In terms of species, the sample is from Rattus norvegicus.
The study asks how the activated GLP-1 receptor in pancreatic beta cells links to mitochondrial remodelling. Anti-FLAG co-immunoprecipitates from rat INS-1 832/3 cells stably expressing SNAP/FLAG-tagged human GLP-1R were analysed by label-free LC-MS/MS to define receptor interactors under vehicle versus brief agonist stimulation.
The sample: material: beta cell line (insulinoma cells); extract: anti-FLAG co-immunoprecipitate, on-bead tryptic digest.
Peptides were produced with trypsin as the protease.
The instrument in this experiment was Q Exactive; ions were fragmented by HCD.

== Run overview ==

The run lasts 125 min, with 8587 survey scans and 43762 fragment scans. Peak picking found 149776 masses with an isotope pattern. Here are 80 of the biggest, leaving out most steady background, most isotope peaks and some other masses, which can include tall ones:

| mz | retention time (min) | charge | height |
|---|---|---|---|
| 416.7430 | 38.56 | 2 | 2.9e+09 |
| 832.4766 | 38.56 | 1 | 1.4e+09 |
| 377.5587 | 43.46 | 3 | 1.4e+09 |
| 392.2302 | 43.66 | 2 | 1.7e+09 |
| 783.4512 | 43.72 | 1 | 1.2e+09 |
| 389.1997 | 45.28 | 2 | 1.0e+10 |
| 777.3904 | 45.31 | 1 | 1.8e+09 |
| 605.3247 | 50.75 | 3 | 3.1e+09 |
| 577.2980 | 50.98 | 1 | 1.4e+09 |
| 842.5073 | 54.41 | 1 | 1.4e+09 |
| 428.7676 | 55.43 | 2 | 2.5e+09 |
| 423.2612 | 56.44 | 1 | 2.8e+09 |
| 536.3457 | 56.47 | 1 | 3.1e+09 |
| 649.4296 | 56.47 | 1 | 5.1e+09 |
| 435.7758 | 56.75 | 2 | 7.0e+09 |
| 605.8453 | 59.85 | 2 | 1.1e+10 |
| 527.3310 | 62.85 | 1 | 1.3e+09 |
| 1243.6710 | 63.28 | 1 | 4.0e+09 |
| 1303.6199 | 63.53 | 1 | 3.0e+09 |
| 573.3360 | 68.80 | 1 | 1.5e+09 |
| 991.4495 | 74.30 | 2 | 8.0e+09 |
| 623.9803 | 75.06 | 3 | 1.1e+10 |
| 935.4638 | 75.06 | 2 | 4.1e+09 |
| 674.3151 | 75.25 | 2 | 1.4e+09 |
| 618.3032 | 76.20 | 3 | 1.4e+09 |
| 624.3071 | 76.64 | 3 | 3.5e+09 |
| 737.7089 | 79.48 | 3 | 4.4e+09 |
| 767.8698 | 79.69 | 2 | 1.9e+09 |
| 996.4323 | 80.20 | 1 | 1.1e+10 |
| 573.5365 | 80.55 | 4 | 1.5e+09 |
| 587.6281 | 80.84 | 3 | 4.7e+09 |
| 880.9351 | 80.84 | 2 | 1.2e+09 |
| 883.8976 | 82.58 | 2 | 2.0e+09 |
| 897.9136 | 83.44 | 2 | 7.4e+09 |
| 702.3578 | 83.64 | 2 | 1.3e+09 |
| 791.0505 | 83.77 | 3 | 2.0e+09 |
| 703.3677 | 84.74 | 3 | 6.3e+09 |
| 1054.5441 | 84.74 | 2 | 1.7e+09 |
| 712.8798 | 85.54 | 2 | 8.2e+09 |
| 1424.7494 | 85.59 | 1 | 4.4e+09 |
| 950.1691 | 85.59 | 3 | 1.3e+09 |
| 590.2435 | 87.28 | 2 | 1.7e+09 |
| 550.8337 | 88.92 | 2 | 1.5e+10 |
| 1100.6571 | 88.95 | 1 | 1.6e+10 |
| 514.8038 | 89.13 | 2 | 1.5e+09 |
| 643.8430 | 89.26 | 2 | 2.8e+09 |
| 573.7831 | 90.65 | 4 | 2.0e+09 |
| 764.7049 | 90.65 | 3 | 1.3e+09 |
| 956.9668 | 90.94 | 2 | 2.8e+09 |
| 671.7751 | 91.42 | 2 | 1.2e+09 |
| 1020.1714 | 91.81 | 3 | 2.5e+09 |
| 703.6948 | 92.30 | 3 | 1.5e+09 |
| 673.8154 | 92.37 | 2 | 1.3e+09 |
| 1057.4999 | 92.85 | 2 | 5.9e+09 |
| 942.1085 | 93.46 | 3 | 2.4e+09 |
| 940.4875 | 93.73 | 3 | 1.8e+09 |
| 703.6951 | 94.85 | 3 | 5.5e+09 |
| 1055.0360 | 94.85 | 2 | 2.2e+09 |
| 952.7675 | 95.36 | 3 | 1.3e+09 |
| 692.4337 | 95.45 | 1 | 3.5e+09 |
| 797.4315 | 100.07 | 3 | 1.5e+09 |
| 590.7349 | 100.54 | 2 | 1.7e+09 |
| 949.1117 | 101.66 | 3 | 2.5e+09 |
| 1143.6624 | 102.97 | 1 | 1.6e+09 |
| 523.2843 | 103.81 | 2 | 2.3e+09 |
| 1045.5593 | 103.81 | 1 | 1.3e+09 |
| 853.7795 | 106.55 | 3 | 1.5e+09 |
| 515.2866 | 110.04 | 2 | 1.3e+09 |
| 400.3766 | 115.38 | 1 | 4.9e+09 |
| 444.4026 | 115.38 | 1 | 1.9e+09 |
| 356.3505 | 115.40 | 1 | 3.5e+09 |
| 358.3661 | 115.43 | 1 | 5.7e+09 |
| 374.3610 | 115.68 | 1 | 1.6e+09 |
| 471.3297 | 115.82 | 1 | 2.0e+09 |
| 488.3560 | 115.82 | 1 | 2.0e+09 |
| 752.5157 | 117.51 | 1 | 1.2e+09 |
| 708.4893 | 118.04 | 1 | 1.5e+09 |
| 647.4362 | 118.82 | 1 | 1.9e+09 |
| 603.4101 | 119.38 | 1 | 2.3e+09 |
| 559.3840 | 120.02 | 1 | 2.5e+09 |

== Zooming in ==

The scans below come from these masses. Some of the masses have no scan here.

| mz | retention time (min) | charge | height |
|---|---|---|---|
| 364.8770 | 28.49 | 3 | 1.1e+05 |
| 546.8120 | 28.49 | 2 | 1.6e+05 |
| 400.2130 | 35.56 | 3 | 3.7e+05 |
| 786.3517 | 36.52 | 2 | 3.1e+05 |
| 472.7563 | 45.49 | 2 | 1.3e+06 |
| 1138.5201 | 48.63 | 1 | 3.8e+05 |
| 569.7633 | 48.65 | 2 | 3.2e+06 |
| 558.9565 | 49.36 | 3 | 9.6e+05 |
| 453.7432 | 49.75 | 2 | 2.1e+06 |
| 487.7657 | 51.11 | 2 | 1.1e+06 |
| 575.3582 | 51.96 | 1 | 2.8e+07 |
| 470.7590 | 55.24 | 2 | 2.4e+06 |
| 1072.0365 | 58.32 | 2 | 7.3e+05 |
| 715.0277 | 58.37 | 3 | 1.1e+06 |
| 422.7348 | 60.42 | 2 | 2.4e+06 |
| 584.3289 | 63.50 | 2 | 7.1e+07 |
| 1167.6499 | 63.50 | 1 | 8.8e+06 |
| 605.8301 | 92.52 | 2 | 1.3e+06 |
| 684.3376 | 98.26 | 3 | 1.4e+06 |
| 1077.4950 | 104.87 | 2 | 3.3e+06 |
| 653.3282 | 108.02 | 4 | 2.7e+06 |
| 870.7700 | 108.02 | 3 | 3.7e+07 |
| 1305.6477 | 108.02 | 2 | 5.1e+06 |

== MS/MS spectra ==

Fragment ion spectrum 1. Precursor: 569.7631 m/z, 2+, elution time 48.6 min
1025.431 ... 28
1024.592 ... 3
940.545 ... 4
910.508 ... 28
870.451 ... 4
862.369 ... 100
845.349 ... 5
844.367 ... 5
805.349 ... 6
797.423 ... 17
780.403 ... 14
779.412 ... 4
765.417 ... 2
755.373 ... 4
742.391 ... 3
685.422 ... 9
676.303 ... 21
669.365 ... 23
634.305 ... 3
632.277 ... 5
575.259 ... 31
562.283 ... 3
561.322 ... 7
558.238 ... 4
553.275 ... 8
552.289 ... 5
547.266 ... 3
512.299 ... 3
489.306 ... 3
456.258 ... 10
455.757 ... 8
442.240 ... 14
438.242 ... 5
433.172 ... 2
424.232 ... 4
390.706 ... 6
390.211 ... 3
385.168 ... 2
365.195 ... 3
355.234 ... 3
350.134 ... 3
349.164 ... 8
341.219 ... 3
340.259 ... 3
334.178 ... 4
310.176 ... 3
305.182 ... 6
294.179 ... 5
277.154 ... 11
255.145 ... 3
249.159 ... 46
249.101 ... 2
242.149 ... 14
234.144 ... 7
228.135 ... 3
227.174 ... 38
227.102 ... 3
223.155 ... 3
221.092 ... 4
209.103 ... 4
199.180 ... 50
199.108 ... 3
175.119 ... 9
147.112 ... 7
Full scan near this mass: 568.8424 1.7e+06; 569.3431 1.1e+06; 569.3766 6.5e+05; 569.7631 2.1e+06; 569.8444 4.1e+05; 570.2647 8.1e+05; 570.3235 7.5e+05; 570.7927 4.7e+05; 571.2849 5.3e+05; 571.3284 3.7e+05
Plausible peptides: {"IYGETPEACR": "very strong, 99%"}
Fragment assignments:
175.12	y1
199.11	internal TP
221.09	internal YG
227.10	internal PE
249.16	a2
277.15	b2
334.18	b3
349.16	y3
350.13	internal YGE
385.17	internal GETP
558.24	y5-NH3
575.26	y5
676.30	y6
805.35	y7
844.37	y8-H2O
845.35	y8-NH3
862.37	y8
1025.43	y9

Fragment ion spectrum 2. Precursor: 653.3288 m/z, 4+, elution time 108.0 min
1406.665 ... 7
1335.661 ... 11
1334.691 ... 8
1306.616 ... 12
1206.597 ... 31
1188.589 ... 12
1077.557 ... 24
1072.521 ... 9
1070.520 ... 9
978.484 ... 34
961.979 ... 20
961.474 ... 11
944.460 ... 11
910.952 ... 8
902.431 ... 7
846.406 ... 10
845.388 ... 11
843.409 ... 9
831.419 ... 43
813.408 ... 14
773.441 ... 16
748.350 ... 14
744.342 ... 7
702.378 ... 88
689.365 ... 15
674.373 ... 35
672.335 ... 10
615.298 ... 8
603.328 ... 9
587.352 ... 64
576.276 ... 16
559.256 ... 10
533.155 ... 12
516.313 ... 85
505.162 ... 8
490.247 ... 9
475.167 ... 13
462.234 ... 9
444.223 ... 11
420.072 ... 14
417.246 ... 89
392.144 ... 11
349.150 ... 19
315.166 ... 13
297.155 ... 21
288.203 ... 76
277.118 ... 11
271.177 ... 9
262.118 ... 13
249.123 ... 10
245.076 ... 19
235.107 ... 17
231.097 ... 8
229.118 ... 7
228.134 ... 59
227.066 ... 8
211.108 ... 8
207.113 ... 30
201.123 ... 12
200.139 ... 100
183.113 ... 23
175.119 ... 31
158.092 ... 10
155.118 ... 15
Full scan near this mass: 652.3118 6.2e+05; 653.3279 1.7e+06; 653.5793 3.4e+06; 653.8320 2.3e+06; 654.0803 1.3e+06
Plausible peptides: {"NLSFNITEDELKEVFEDAVEIR": "very strong, 99%"}
Fragment assignments:
158.09	y1-NH3
175.12	y1
183.11	internal LS-H2O
200.14	a2
201.12	internal LS
207.11	internal SF-CO
211.11	b2-NH3
227.07	internal ED-H2O
228.13	b2
229.12	internal EV
231.10	internal TE
235.11	internal SF
245.08	internal ED
249.12	internal FE-CO
262.12	internal FN
271.18	y2-NH3
277.12	internal FE
288.20	y2
297.16	b3-H2O
315.17	b3
349.15	internal SFN
392.14	internal FED
417.25	y3
444.22	b4-H2O
462.23	b4
475.17	internal TEDE
516.31	y4
559.26	b5-NH3
576.28	b5
587.35	y5
672.34	b6-NH3
689.37	b6
702.38	y6
813.41	y7-H2O
831.42	y7
902.43	b8-NH3
910.95	y15²⁺
961.47	y16²⁺
961.98	y16²⁺ iso1
978.48	y8
1077.56	y9
1188.59	y10-H2O
1206.60	y10
1334.69	y11

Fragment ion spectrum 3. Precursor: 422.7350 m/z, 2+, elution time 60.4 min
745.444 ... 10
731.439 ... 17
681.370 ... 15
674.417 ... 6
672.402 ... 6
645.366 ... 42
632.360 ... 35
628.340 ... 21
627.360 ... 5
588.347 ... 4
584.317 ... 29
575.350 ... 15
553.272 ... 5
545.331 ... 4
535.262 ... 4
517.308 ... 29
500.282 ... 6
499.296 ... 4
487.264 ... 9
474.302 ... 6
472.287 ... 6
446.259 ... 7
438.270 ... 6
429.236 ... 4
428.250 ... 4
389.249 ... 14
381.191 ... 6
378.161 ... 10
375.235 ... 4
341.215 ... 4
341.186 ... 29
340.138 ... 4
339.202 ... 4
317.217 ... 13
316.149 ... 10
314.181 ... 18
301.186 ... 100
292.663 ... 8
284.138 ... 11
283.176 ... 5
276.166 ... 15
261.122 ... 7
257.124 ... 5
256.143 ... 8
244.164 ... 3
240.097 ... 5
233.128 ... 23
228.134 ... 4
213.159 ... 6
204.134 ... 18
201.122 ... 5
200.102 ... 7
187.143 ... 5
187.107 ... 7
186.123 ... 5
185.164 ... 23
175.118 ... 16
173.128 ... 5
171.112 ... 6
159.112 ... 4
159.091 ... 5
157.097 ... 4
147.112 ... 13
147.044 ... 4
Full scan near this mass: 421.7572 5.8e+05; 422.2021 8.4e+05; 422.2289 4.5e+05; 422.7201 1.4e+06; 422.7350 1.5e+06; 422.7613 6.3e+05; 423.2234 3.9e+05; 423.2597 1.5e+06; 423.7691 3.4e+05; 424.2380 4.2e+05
Plausible peptides: {"[+43.0058]-GVQQLTR": "strong, 85%"}
Fragment assignments:
175.12	y1
200.10	b2
276.17	y2
314.18	y5-H2O²⁺
389.25	y3
499.30	y4-H2O
500.28	y4-NH3
517.31	y4
627.36	y5-H2O
628.34	y5-NH3
645.37	y5

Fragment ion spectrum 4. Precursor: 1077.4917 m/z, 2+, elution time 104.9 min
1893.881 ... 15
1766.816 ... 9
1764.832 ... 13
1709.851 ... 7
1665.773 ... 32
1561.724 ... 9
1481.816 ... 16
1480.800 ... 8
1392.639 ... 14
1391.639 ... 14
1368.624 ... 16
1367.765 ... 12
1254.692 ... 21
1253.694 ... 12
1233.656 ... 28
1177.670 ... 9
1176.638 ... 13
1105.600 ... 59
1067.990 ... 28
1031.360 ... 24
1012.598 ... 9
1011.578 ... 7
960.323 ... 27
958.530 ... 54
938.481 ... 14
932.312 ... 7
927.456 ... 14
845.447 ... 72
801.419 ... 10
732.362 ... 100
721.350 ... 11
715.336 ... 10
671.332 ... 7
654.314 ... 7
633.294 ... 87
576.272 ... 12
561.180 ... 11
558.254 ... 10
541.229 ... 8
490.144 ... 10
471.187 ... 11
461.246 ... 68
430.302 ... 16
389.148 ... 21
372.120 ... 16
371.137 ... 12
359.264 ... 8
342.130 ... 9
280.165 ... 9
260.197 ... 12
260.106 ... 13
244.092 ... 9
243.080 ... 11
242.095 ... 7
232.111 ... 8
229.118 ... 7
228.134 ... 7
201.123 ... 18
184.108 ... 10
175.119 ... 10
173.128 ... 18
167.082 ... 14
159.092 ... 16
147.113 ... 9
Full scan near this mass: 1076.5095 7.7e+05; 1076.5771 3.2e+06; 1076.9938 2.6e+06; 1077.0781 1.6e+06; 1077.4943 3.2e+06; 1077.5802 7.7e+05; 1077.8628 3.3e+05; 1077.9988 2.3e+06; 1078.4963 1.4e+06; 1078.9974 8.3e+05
Plausible peptides: {"[-17.0265]-QM[+15.9949]EVCEVCGAFLIVGDAQSR": "very strong, 99%"}
Fragment assignments:
175.12	y1
201.12	internal EV-CO
229.12	internal EV
244.09	internal GDA
260.11	internal VCG
389.15	internal EVCG
461.25	y4
576.27	y5
633.29	y6
715.34	y7-NH3
732.36	y7
845.45	y8
958.53	y9
960.32	b9-H2O
1031.36	b10-H2O
1105.60	y10
1176.64	y11
1233.66	y12

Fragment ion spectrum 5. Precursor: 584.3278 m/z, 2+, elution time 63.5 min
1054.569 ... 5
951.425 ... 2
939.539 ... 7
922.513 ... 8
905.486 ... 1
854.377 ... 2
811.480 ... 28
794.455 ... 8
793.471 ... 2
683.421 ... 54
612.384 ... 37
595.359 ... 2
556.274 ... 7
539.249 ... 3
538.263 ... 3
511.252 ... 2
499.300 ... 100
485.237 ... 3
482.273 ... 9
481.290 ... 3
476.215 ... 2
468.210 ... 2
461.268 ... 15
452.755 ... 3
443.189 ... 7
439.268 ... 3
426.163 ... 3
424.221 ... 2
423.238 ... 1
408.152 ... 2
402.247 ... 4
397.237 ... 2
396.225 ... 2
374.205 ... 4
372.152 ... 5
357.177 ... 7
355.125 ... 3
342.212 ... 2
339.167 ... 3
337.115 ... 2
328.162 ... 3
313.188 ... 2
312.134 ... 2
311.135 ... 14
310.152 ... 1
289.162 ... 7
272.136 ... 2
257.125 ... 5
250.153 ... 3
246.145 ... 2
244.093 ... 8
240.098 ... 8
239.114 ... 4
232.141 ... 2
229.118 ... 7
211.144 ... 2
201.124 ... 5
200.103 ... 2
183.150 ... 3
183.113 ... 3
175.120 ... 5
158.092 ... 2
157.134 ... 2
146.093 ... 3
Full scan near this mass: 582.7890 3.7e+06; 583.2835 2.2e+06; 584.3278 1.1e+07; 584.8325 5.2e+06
Plausible peptides: {"LDQQALPLGGR": "very strong, 99%"}
Fragment assignments:
158.09	y1-NH3
175.12	y1
183.15	internal LP-CO
200.10	internal QA
201.12	a2
211.14	internal LP
229.12	b2
232.14	y2
244.09	internal DQ
250.15	y5²⁺
257.13	internal QQ
272.14	y3-NH3
289.16	y3
313.19	internal QAL
328.16	internal QQA
339.17	b3-H2O
342.21	y7²⁺
357.18	b3
372.15	internal DQQ
402.25	y4
443.19	internal DQQA
468.21	b4-NH3
482.27	y5-NH3
485.24	b4
499.30	y5
538.26	b5-H2O
539.25	b5-NH3
556.27	b5
595.36	y6-NH3
612.38	y6
683.42	y7
794.46	y8-NH3
811.48	y8
922.51	y9-NH3
939.54	y9
1054.57	y10

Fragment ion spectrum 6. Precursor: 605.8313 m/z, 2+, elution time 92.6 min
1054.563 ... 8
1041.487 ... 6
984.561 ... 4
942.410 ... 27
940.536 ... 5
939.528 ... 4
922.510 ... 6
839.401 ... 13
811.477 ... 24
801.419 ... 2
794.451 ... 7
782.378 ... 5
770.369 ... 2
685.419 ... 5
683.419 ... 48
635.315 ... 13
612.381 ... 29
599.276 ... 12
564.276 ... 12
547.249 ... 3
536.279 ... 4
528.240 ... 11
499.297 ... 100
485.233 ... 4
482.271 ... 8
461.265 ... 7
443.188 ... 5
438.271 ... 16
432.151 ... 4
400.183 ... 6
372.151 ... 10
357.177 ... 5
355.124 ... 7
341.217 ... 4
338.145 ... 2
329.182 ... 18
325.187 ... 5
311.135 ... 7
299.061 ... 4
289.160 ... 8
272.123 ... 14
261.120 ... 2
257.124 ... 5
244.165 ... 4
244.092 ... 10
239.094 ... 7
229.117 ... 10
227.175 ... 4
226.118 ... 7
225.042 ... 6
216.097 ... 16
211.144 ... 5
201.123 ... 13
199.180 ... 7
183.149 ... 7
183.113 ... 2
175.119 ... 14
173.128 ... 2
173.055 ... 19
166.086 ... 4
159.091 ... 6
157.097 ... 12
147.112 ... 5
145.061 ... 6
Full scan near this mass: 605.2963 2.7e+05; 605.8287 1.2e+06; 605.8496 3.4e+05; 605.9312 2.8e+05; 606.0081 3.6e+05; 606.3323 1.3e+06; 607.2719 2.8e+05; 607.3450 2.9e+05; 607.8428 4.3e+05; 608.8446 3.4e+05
Against scan 5, this peptide measures about 43.01 Da heavier. Shared peaks include that scan's y1, y3, y5, y6, y7, y8, y9 and y10. Moved by the same mass: scan 5's b2 to 272.12, b3 to 400.18, b4 to 528.24, b5 to 599.28.
Plausible peptides: {"[+43.0058]-LDQQALPLGGR": "strong, 90%"}
Fragment assignments:
157.10	b1
175.12	y1
183.15	internal LP-CO
211.14	internal LP
216.10	internal DQ-CO
244.09	internal DQ
257.12	internal QQ
272.12	b2
289.16	y3
325.19	internal PLGG
372.15	internal DQQ
400.18	b3
443.19	internal DQQA
482.27	y5-NH3
499.30	y5
528.24	b4
599.28	b5
612.38	y6
683.42	y7
794.45	y8-NH3
811.48	y8
939.53	y9
940.54	y9 iso1
1054.56	y10

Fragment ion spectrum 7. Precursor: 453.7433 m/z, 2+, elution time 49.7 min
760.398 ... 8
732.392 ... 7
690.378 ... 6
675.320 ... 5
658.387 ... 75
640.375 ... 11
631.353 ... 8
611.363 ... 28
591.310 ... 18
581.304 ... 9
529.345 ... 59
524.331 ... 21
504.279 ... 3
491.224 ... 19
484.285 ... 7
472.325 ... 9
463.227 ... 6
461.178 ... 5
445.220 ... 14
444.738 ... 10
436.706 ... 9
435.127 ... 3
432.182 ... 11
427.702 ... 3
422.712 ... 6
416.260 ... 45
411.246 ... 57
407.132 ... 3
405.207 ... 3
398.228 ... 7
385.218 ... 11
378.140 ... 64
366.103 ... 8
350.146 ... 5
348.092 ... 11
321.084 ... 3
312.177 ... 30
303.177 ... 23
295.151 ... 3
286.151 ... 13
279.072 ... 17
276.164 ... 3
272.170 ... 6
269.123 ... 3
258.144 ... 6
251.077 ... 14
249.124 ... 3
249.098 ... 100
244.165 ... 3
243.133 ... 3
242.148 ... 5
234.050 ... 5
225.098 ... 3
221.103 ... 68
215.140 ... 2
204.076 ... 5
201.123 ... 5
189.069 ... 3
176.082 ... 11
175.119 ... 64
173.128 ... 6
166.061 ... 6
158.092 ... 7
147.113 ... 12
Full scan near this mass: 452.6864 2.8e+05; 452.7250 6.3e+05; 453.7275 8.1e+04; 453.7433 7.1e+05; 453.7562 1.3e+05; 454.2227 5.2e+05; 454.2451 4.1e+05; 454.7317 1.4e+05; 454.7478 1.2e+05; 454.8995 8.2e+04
Plausible peptides: {"[-17.0265]-QHELLQR": "very strong, 99%"}
Fragment assignments:
158.09	y1-NH3
175.12	y1
215.14	internal EL-CO
221.10	a2
242.15	internal LQ
243.13	internal EL
249.10	b2
286.15	y2-NH3
303.18	y2
350.15	a3
378.14	b3
398.23	y6²⁺
416.26	y3
444.74	precursor-H2O²⁺
463.23	a4
491.22	b4
529.35	y4
640.38	y5-H2O
658.39	y5

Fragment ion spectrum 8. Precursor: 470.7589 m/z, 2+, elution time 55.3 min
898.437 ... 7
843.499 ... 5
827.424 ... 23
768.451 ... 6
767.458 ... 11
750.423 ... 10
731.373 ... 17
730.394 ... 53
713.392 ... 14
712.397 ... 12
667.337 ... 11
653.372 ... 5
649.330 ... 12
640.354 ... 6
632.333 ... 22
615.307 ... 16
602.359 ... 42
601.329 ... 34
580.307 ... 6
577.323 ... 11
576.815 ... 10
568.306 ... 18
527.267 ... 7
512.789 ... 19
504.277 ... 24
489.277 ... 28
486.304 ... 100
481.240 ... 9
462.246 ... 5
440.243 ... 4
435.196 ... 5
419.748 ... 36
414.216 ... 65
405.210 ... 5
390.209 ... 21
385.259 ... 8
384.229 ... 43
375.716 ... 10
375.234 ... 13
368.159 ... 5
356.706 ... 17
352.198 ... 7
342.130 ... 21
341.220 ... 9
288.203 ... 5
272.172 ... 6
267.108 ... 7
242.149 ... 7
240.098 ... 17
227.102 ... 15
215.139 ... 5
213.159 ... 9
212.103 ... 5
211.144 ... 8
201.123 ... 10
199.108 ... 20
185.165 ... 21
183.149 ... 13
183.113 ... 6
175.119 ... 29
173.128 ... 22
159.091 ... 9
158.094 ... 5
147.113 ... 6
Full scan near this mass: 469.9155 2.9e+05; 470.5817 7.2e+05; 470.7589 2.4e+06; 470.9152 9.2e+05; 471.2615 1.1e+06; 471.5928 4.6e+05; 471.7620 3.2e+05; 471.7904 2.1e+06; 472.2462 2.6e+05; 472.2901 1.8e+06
Plausible peptides: {"LPEDPITR": "very strong, 98%"}
Fragment assignments:
158.09	y1-NH3
175.12	y1
183.15	a2
211.14	b2
342.13	internal PED
405.21	y7-H2O²⁺
414.22	y7²⁺
462.25	precursor-NH3²⁺
486.30	y4
601.33	y5
827.42	y7

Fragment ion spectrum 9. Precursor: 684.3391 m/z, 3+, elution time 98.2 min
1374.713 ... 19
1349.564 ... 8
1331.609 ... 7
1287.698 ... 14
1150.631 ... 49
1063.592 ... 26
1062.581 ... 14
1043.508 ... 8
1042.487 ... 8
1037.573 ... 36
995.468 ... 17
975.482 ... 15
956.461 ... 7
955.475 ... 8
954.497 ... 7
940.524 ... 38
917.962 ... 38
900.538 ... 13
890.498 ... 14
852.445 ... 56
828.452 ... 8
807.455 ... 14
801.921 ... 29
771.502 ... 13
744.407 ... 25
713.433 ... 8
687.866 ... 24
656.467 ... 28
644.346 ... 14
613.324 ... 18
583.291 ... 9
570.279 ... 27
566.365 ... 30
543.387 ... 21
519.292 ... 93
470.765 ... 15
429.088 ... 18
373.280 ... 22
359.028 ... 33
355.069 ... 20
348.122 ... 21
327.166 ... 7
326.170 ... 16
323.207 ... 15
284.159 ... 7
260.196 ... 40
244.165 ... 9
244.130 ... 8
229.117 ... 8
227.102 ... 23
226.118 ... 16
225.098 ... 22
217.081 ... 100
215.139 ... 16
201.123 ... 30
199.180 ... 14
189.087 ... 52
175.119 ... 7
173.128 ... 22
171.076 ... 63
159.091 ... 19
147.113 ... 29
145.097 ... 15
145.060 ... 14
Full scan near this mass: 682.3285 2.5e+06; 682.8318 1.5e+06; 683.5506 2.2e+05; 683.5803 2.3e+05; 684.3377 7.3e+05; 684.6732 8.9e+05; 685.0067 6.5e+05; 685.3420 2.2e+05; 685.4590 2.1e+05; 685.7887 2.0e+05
Plausible peptides: {"TDMTDISHSYEDLGLLLK": "very strong, 99%"}
Fragment assignments:
147.11	y1
173.13	internal IS-CO
189.09	a2
201.12	internal IS
217.08	b2
225.10	internal SH
229.12	internal DI
260.20	y2
348.12	b3
373.28	y3
543.39	y5
644.35	y11²⁺
656.47	y6
687.87	y12²⁺
744.41	y13²⁺
771.50	y7
801.92	y14²⁺
852.45	y15²⁺
900.54	y8
917.96	y16²⁺
975.48	y17²⁺
1063.59	y9
1150.63	y10
1287.70	y11
1374.71	y12

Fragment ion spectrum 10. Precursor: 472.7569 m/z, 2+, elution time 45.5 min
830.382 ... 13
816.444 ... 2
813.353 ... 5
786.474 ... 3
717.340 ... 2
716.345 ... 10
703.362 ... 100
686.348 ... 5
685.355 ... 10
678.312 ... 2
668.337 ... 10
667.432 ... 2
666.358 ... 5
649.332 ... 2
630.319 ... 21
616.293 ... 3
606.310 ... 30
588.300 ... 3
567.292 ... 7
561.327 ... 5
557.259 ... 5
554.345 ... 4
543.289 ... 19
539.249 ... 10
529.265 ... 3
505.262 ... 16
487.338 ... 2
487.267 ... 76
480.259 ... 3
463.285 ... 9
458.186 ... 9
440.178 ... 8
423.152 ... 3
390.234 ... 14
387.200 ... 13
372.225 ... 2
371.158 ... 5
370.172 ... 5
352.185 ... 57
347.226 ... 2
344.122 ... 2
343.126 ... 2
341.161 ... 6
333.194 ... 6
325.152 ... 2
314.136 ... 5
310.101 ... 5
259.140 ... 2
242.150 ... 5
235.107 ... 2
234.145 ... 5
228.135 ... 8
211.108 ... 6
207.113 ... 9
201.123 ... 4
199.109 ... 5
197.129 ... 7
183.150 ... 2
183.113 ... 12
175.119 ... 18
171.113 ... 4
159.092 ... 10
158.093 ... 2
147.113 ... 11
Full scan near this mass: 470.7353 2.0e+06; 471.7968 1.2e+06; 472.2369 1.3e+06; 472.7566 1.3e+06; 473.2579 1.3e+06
Plausible peptides: {"GALPTDGSVK": "very strong, 99%"}
Fragment assignments:
147.11	y1
242.15	b3
314.14	internal PTD
352.19	y7²⁺
371.16	internal PTDG
372.23	y4-H2O
390.23	y4
458.19	internal PTDGS
505.26	y5
557.26	internal PTDGSV
588.30	y6-H2O
606.31	y6
685.36	y7-H2O
703.36	y7
816.44	y8

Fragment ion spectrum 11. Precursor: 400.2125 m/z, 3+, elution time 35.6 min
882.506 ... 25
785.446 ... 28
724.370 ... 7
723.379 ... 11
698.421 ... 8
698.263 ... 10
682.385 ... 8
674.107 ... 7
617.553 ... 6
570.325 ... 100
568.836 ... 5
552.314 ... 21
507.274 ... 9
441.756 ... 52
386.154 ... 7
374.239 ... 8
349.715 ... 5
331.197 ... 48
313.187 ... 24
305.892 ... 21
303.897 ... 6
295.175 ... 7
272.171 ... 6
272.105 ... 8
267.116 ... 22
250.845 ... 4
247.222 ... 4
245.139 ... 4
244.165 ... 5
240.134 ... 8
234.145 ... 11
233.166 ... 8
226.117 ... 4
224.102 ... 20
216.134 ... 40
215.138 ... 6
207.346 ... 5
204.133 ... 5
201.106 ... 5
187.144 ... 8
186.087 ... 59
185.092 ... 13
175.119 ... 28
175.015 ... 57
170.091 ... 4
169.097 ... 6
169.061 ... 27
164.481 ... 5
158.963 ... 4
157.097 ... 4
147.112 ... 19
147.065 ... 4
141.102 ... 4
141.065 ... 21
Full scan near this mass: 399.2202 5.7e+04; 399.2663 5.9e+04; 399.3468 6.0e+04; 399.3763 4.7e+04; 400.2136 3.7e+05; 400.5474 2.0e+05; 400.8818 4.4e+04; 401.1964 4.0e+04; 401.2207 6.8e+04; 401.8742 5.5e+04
Plausible peptides: {"ANMPSKPAAPSK": "very strong, 99%"}
Fragment assignments:
141.10	internal PA-CO
147.11	y1
157.10	y3-H2O²⁺
169.06	b2-NH3
169.10	internal PA
185.09	internal PS
186.09	b2
216.13	y2-H2O
234.15	y2
240.13	internal PAA
313.19	y3-H2O
331.20	y3
349.72	y7²⁺
441.76	y9²⁺
507.27	y10²⁺
552.31	y6-H2O
570.33	y6
698.42	y7
785.45	y8
882.51	y9

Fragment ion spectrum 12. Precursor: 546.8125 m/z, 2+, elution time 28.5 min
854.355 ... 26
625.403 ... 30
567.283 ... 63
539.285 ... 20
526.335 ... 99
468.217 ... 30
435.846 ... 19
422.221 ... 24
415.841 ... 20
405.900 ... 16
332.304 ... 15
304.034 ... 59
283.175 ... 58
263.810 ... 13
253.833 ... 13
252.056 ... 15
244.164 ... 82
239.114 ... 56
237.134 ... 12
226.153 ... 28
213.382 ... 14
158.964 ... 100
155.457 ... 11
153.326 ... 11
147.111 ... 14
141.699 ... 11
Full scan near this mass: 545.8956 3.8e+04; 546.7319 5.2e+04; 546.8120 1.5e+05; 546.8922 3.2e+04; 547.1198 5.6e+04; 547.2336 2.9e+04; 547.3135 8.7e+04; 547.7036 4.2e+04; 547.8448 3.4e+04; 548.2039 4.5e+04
Plausible peptides: {"TGATHVPGKPK": "strong, 90%"}
Fragment assignments:
147.11	y1
226.15	y2-H2O
244.16	y2
283.18	internal PGK
468.22	b5
526.34	y5
567.28	b6
625.40	y6

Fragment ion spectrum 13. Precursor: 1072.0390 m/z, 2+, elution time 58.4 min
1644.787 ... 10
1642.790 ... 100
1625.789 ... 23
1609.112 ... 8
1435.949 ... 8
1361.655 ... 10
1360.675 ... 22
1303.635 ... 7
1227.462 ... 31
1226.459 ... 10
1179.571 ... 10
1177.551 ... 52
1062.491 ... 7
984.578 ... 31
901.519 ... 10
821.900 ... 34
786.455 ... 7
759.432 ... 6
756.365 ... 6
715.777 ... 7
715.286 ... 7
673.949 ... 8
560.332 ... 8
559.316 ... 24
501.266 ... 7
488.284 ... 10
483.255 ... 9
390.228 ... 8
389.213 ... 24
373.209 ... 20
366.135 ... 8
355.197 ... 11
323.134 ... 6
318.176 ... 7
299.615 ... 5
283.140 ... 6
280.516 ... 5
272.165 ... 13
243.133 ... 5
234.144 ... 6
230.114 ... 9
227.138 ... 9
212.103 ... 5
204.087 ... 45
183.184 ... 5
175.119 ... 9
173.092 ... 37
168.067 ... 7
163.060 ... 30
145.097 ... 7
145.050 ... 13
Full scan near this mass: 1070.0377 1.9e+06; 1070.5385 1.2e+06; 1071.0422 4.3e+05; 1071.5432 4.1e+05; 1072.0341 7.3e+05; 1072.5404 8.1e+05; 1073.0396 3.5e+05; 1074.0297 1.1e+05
Plausible peptides: {"TAVTQPNAGADTTENLAVANGK": "very strong, 99%"}
Fragment assignments:
145.10	a2
173.09	b2
212.10	internal PN
230.11	internal TQ
272.17	b3
283.14	internal PNA
318.18	y3
355.20	b4-H2O
373.21	b4
389.21	y4
483.26	b5-H2O
488.28	y5
501.27	b5
559.32	y6
786.46	y8
821.90	y17²⁺
1303.64	y13
1360.68	y14
1625.79	y17-NH3
1642.79	y17

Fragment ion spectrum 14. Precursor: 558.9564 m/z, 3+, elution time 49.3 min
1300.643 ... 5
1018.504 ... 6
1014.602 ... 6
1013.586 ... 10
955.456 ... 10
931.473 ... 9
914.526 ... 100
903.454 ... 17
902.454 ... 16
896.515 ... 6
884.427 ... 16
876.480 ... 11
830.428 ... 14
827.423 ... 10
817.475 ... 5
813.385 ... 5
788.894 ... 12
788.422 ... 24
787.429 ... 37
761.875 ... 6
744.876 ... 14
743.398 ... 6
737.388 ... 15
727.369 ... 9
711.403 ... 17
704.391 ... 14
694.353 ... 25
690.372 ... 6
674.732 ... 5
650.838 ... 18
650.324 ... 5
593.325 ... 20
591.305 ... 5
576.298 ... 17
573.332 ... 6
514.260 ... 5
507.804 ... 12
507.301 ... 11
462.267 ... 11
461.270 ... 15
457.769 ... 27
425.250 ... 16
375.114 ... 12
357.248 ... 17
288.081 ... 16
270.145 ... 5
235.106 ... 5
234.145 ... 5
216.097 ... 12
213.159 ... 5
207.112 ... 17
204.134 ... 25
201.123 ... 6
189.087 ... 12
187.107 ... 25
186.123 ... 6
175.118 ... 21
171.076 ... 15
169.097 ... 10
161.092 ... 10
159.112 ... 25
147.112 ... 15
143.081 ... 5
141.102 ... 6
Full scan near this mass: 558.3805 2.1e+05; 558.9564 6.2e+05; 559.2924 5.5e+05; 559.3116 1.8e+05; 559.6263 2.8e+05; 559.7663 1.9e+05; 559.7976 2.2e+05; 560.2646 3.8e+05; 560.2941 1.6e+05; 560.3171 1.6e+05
Plausible peptides: {"VSTSN[+0.9840]GDVPLKDGTVGK": "very strong, 99%"}
Fragment assignments:
147.11	y1
159.11	a2
161.09	internal ST-CO
169.10	b2-H2O
171.08	internal ST-H2O
186.12	y2-H2O
187.11	b2
189.09	internal ST
201.12	internal TV
204.13	y2
270.15	b3-H2O
288.08	internal N[+0.9840]GD
375.11	internal SN[+0.9840]GD
457.77	y9²⁺
461.27	y5
507.30	y10²⁺
507.80	y10²⁺ iso1
576.30	y6
593.33	y12²⁺
650.84	y13²⁺
694.35	y14²⁺
704.39	y7
744.88	y15²⁺
817.48	y8
896.52	y9-H2O
914.53	y9
1013.59	y10

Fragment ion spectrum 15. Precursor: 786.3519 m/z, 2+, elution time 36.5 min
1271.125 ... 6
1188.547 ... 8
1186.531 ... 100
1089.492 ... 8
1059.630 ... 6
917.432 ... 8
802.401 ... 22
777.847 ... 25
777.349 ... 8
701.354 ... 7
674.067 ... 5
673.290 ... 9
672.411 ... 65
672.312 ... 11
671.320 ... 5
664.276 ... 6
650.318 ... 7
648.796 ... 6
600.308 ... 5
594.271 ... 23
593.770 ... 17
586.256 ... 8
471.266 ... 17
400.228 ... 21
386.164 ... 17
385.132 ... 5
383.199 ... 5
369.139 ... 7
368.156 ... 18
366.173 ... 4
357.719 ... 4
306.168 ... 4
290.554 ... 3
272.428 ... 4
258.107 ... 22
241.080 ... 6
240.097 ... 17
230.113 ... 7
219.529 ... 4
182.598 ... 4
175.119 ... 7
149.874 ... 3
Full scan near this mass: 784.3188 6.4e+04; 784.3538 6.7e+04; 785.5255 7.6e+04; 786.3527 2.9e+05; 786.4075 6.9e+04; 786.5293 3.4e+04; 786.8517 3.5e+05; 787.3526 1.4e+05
Plausible peptides: {"QEQPGDDTTEAPQR": "very strong, 99%"}
Fragment assignments:
175.12	y1
230.11	a2
240.10	b2-H2O
241.08	b2-NH3
258.11	b2
368.16	b3-H2O
369.14	b3-NH3
383.20	y3-NH3
385.13	internal PGDD
386.16	b3
400.23	y3
471.27	y4
593.77	y11²⁺
594.27	y11²⁺ iso1
600.31	y5
648.80	y12-H2O²⁺
701.35	y6
777.35	precursor-H2O²⁺
802.40	y7
917.43	y8
1186.53	y11

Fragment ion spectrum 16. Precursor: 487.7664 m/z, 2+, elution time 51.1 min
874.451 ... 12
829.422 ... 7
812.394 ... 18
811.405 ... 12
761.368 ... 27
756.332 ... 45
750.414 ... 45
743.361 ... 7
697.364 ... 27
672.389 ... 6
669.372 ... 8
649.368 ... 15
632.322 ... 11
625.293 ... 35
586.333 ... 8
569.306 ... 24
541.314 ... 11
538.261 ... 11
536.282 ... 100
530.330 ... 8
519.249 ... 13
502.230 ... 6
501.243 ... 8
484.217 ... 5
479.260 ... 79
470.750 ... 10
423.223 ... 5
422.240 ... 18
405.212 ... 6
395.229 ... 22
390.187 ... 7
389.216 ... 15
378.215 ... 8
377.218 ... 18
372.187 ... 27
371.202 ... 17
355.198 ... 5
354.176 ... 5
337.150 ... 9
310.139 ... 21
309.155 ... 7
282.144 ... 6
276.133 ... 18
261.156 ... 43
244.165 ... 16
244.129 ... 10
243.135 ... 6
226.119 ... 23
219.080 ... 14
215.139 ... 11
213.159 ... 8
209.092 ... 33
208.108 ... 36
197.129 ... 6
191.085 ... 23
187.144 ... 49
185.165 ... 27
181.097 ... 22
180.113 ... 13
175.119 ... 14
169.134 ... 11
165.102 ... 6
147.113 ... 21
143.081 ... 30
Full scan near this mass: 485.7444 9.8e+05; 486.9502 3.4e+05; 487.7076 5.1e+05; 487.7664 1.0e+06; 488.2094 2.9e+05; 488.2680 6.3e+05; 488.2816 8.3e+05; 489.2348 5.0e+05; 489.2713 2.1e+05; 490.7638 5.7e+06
Plausible peptides: {"VLELENEK isolated at M+1": "moderate, 80%", "VLELEENK isolated at M+1": "very weak, 5%"}
Two adjacent residues could be the other way round.
Fragment assignments, assuming the first:
147.11	y1
185.17	a2
213.16	b2
372.19	y3-H2O
632.32	y5
743.36	y6-H2O
761.37	y6
874.45	y7

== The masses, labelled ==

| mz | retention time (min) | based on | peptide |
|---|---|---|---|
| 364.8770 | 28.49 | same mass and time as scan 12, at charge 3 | TGATHVPGKPK |
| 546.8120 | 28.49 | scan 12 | TGATHVPGKPK |
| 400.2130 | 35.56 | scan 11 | ANMPSKPAAPSK |
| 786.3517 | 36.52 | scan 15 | QEQPGDDTTEAPQR |
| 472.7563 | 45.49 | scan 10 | GALPTDGSVK |
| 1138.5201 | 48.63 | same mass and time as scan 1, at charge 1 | IYGETPEACR |
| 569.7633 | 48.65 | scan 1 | IYGETPEACR |
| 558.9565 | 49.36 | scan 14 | VSTSN[+0.9840]GDVPLKDGTVGK |
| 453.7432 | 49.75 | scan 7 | [-17.0265]-QHELLQR |
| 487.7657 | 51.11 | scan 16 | VLELENEK isolated at M+1 (uncertain) |
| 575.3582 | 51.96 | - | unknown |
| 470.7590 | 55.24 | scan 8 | LPEDPITR |
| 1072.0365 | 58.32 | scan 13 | TAVTQPNAGADTTENLAVANGK |
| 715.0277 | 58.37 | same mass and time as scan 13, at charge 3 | TAVTQPNAGADTTENLAVANGK |
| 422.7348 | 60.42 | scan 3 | [+43.0058]-GVQQLTR |
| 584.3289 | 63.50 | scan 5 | LDQQALPLGGR |
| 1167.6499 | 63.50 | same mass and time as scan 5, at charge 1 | LDQQALPLGGR |
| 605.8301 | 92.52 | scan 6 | [+43.0058]-LDQQALPLGGR |
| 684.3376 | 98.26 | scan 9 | TDMTDISHSYEDLGLLLK |
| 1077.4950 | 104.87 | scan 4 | [-17.0265]-QM[+15.9949]EVCEVCGAFLIVGDAQSR |
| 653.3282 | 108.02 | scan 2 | NLSFNITEDELKEVFEDAVEIR |
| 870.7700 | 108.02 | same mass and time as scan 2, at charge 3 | NLSFNITEDELKEVFEDAVEIR |
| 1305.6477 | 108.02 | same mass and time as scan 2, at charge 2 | NLSFNITEDELKEVFEDAVEIR |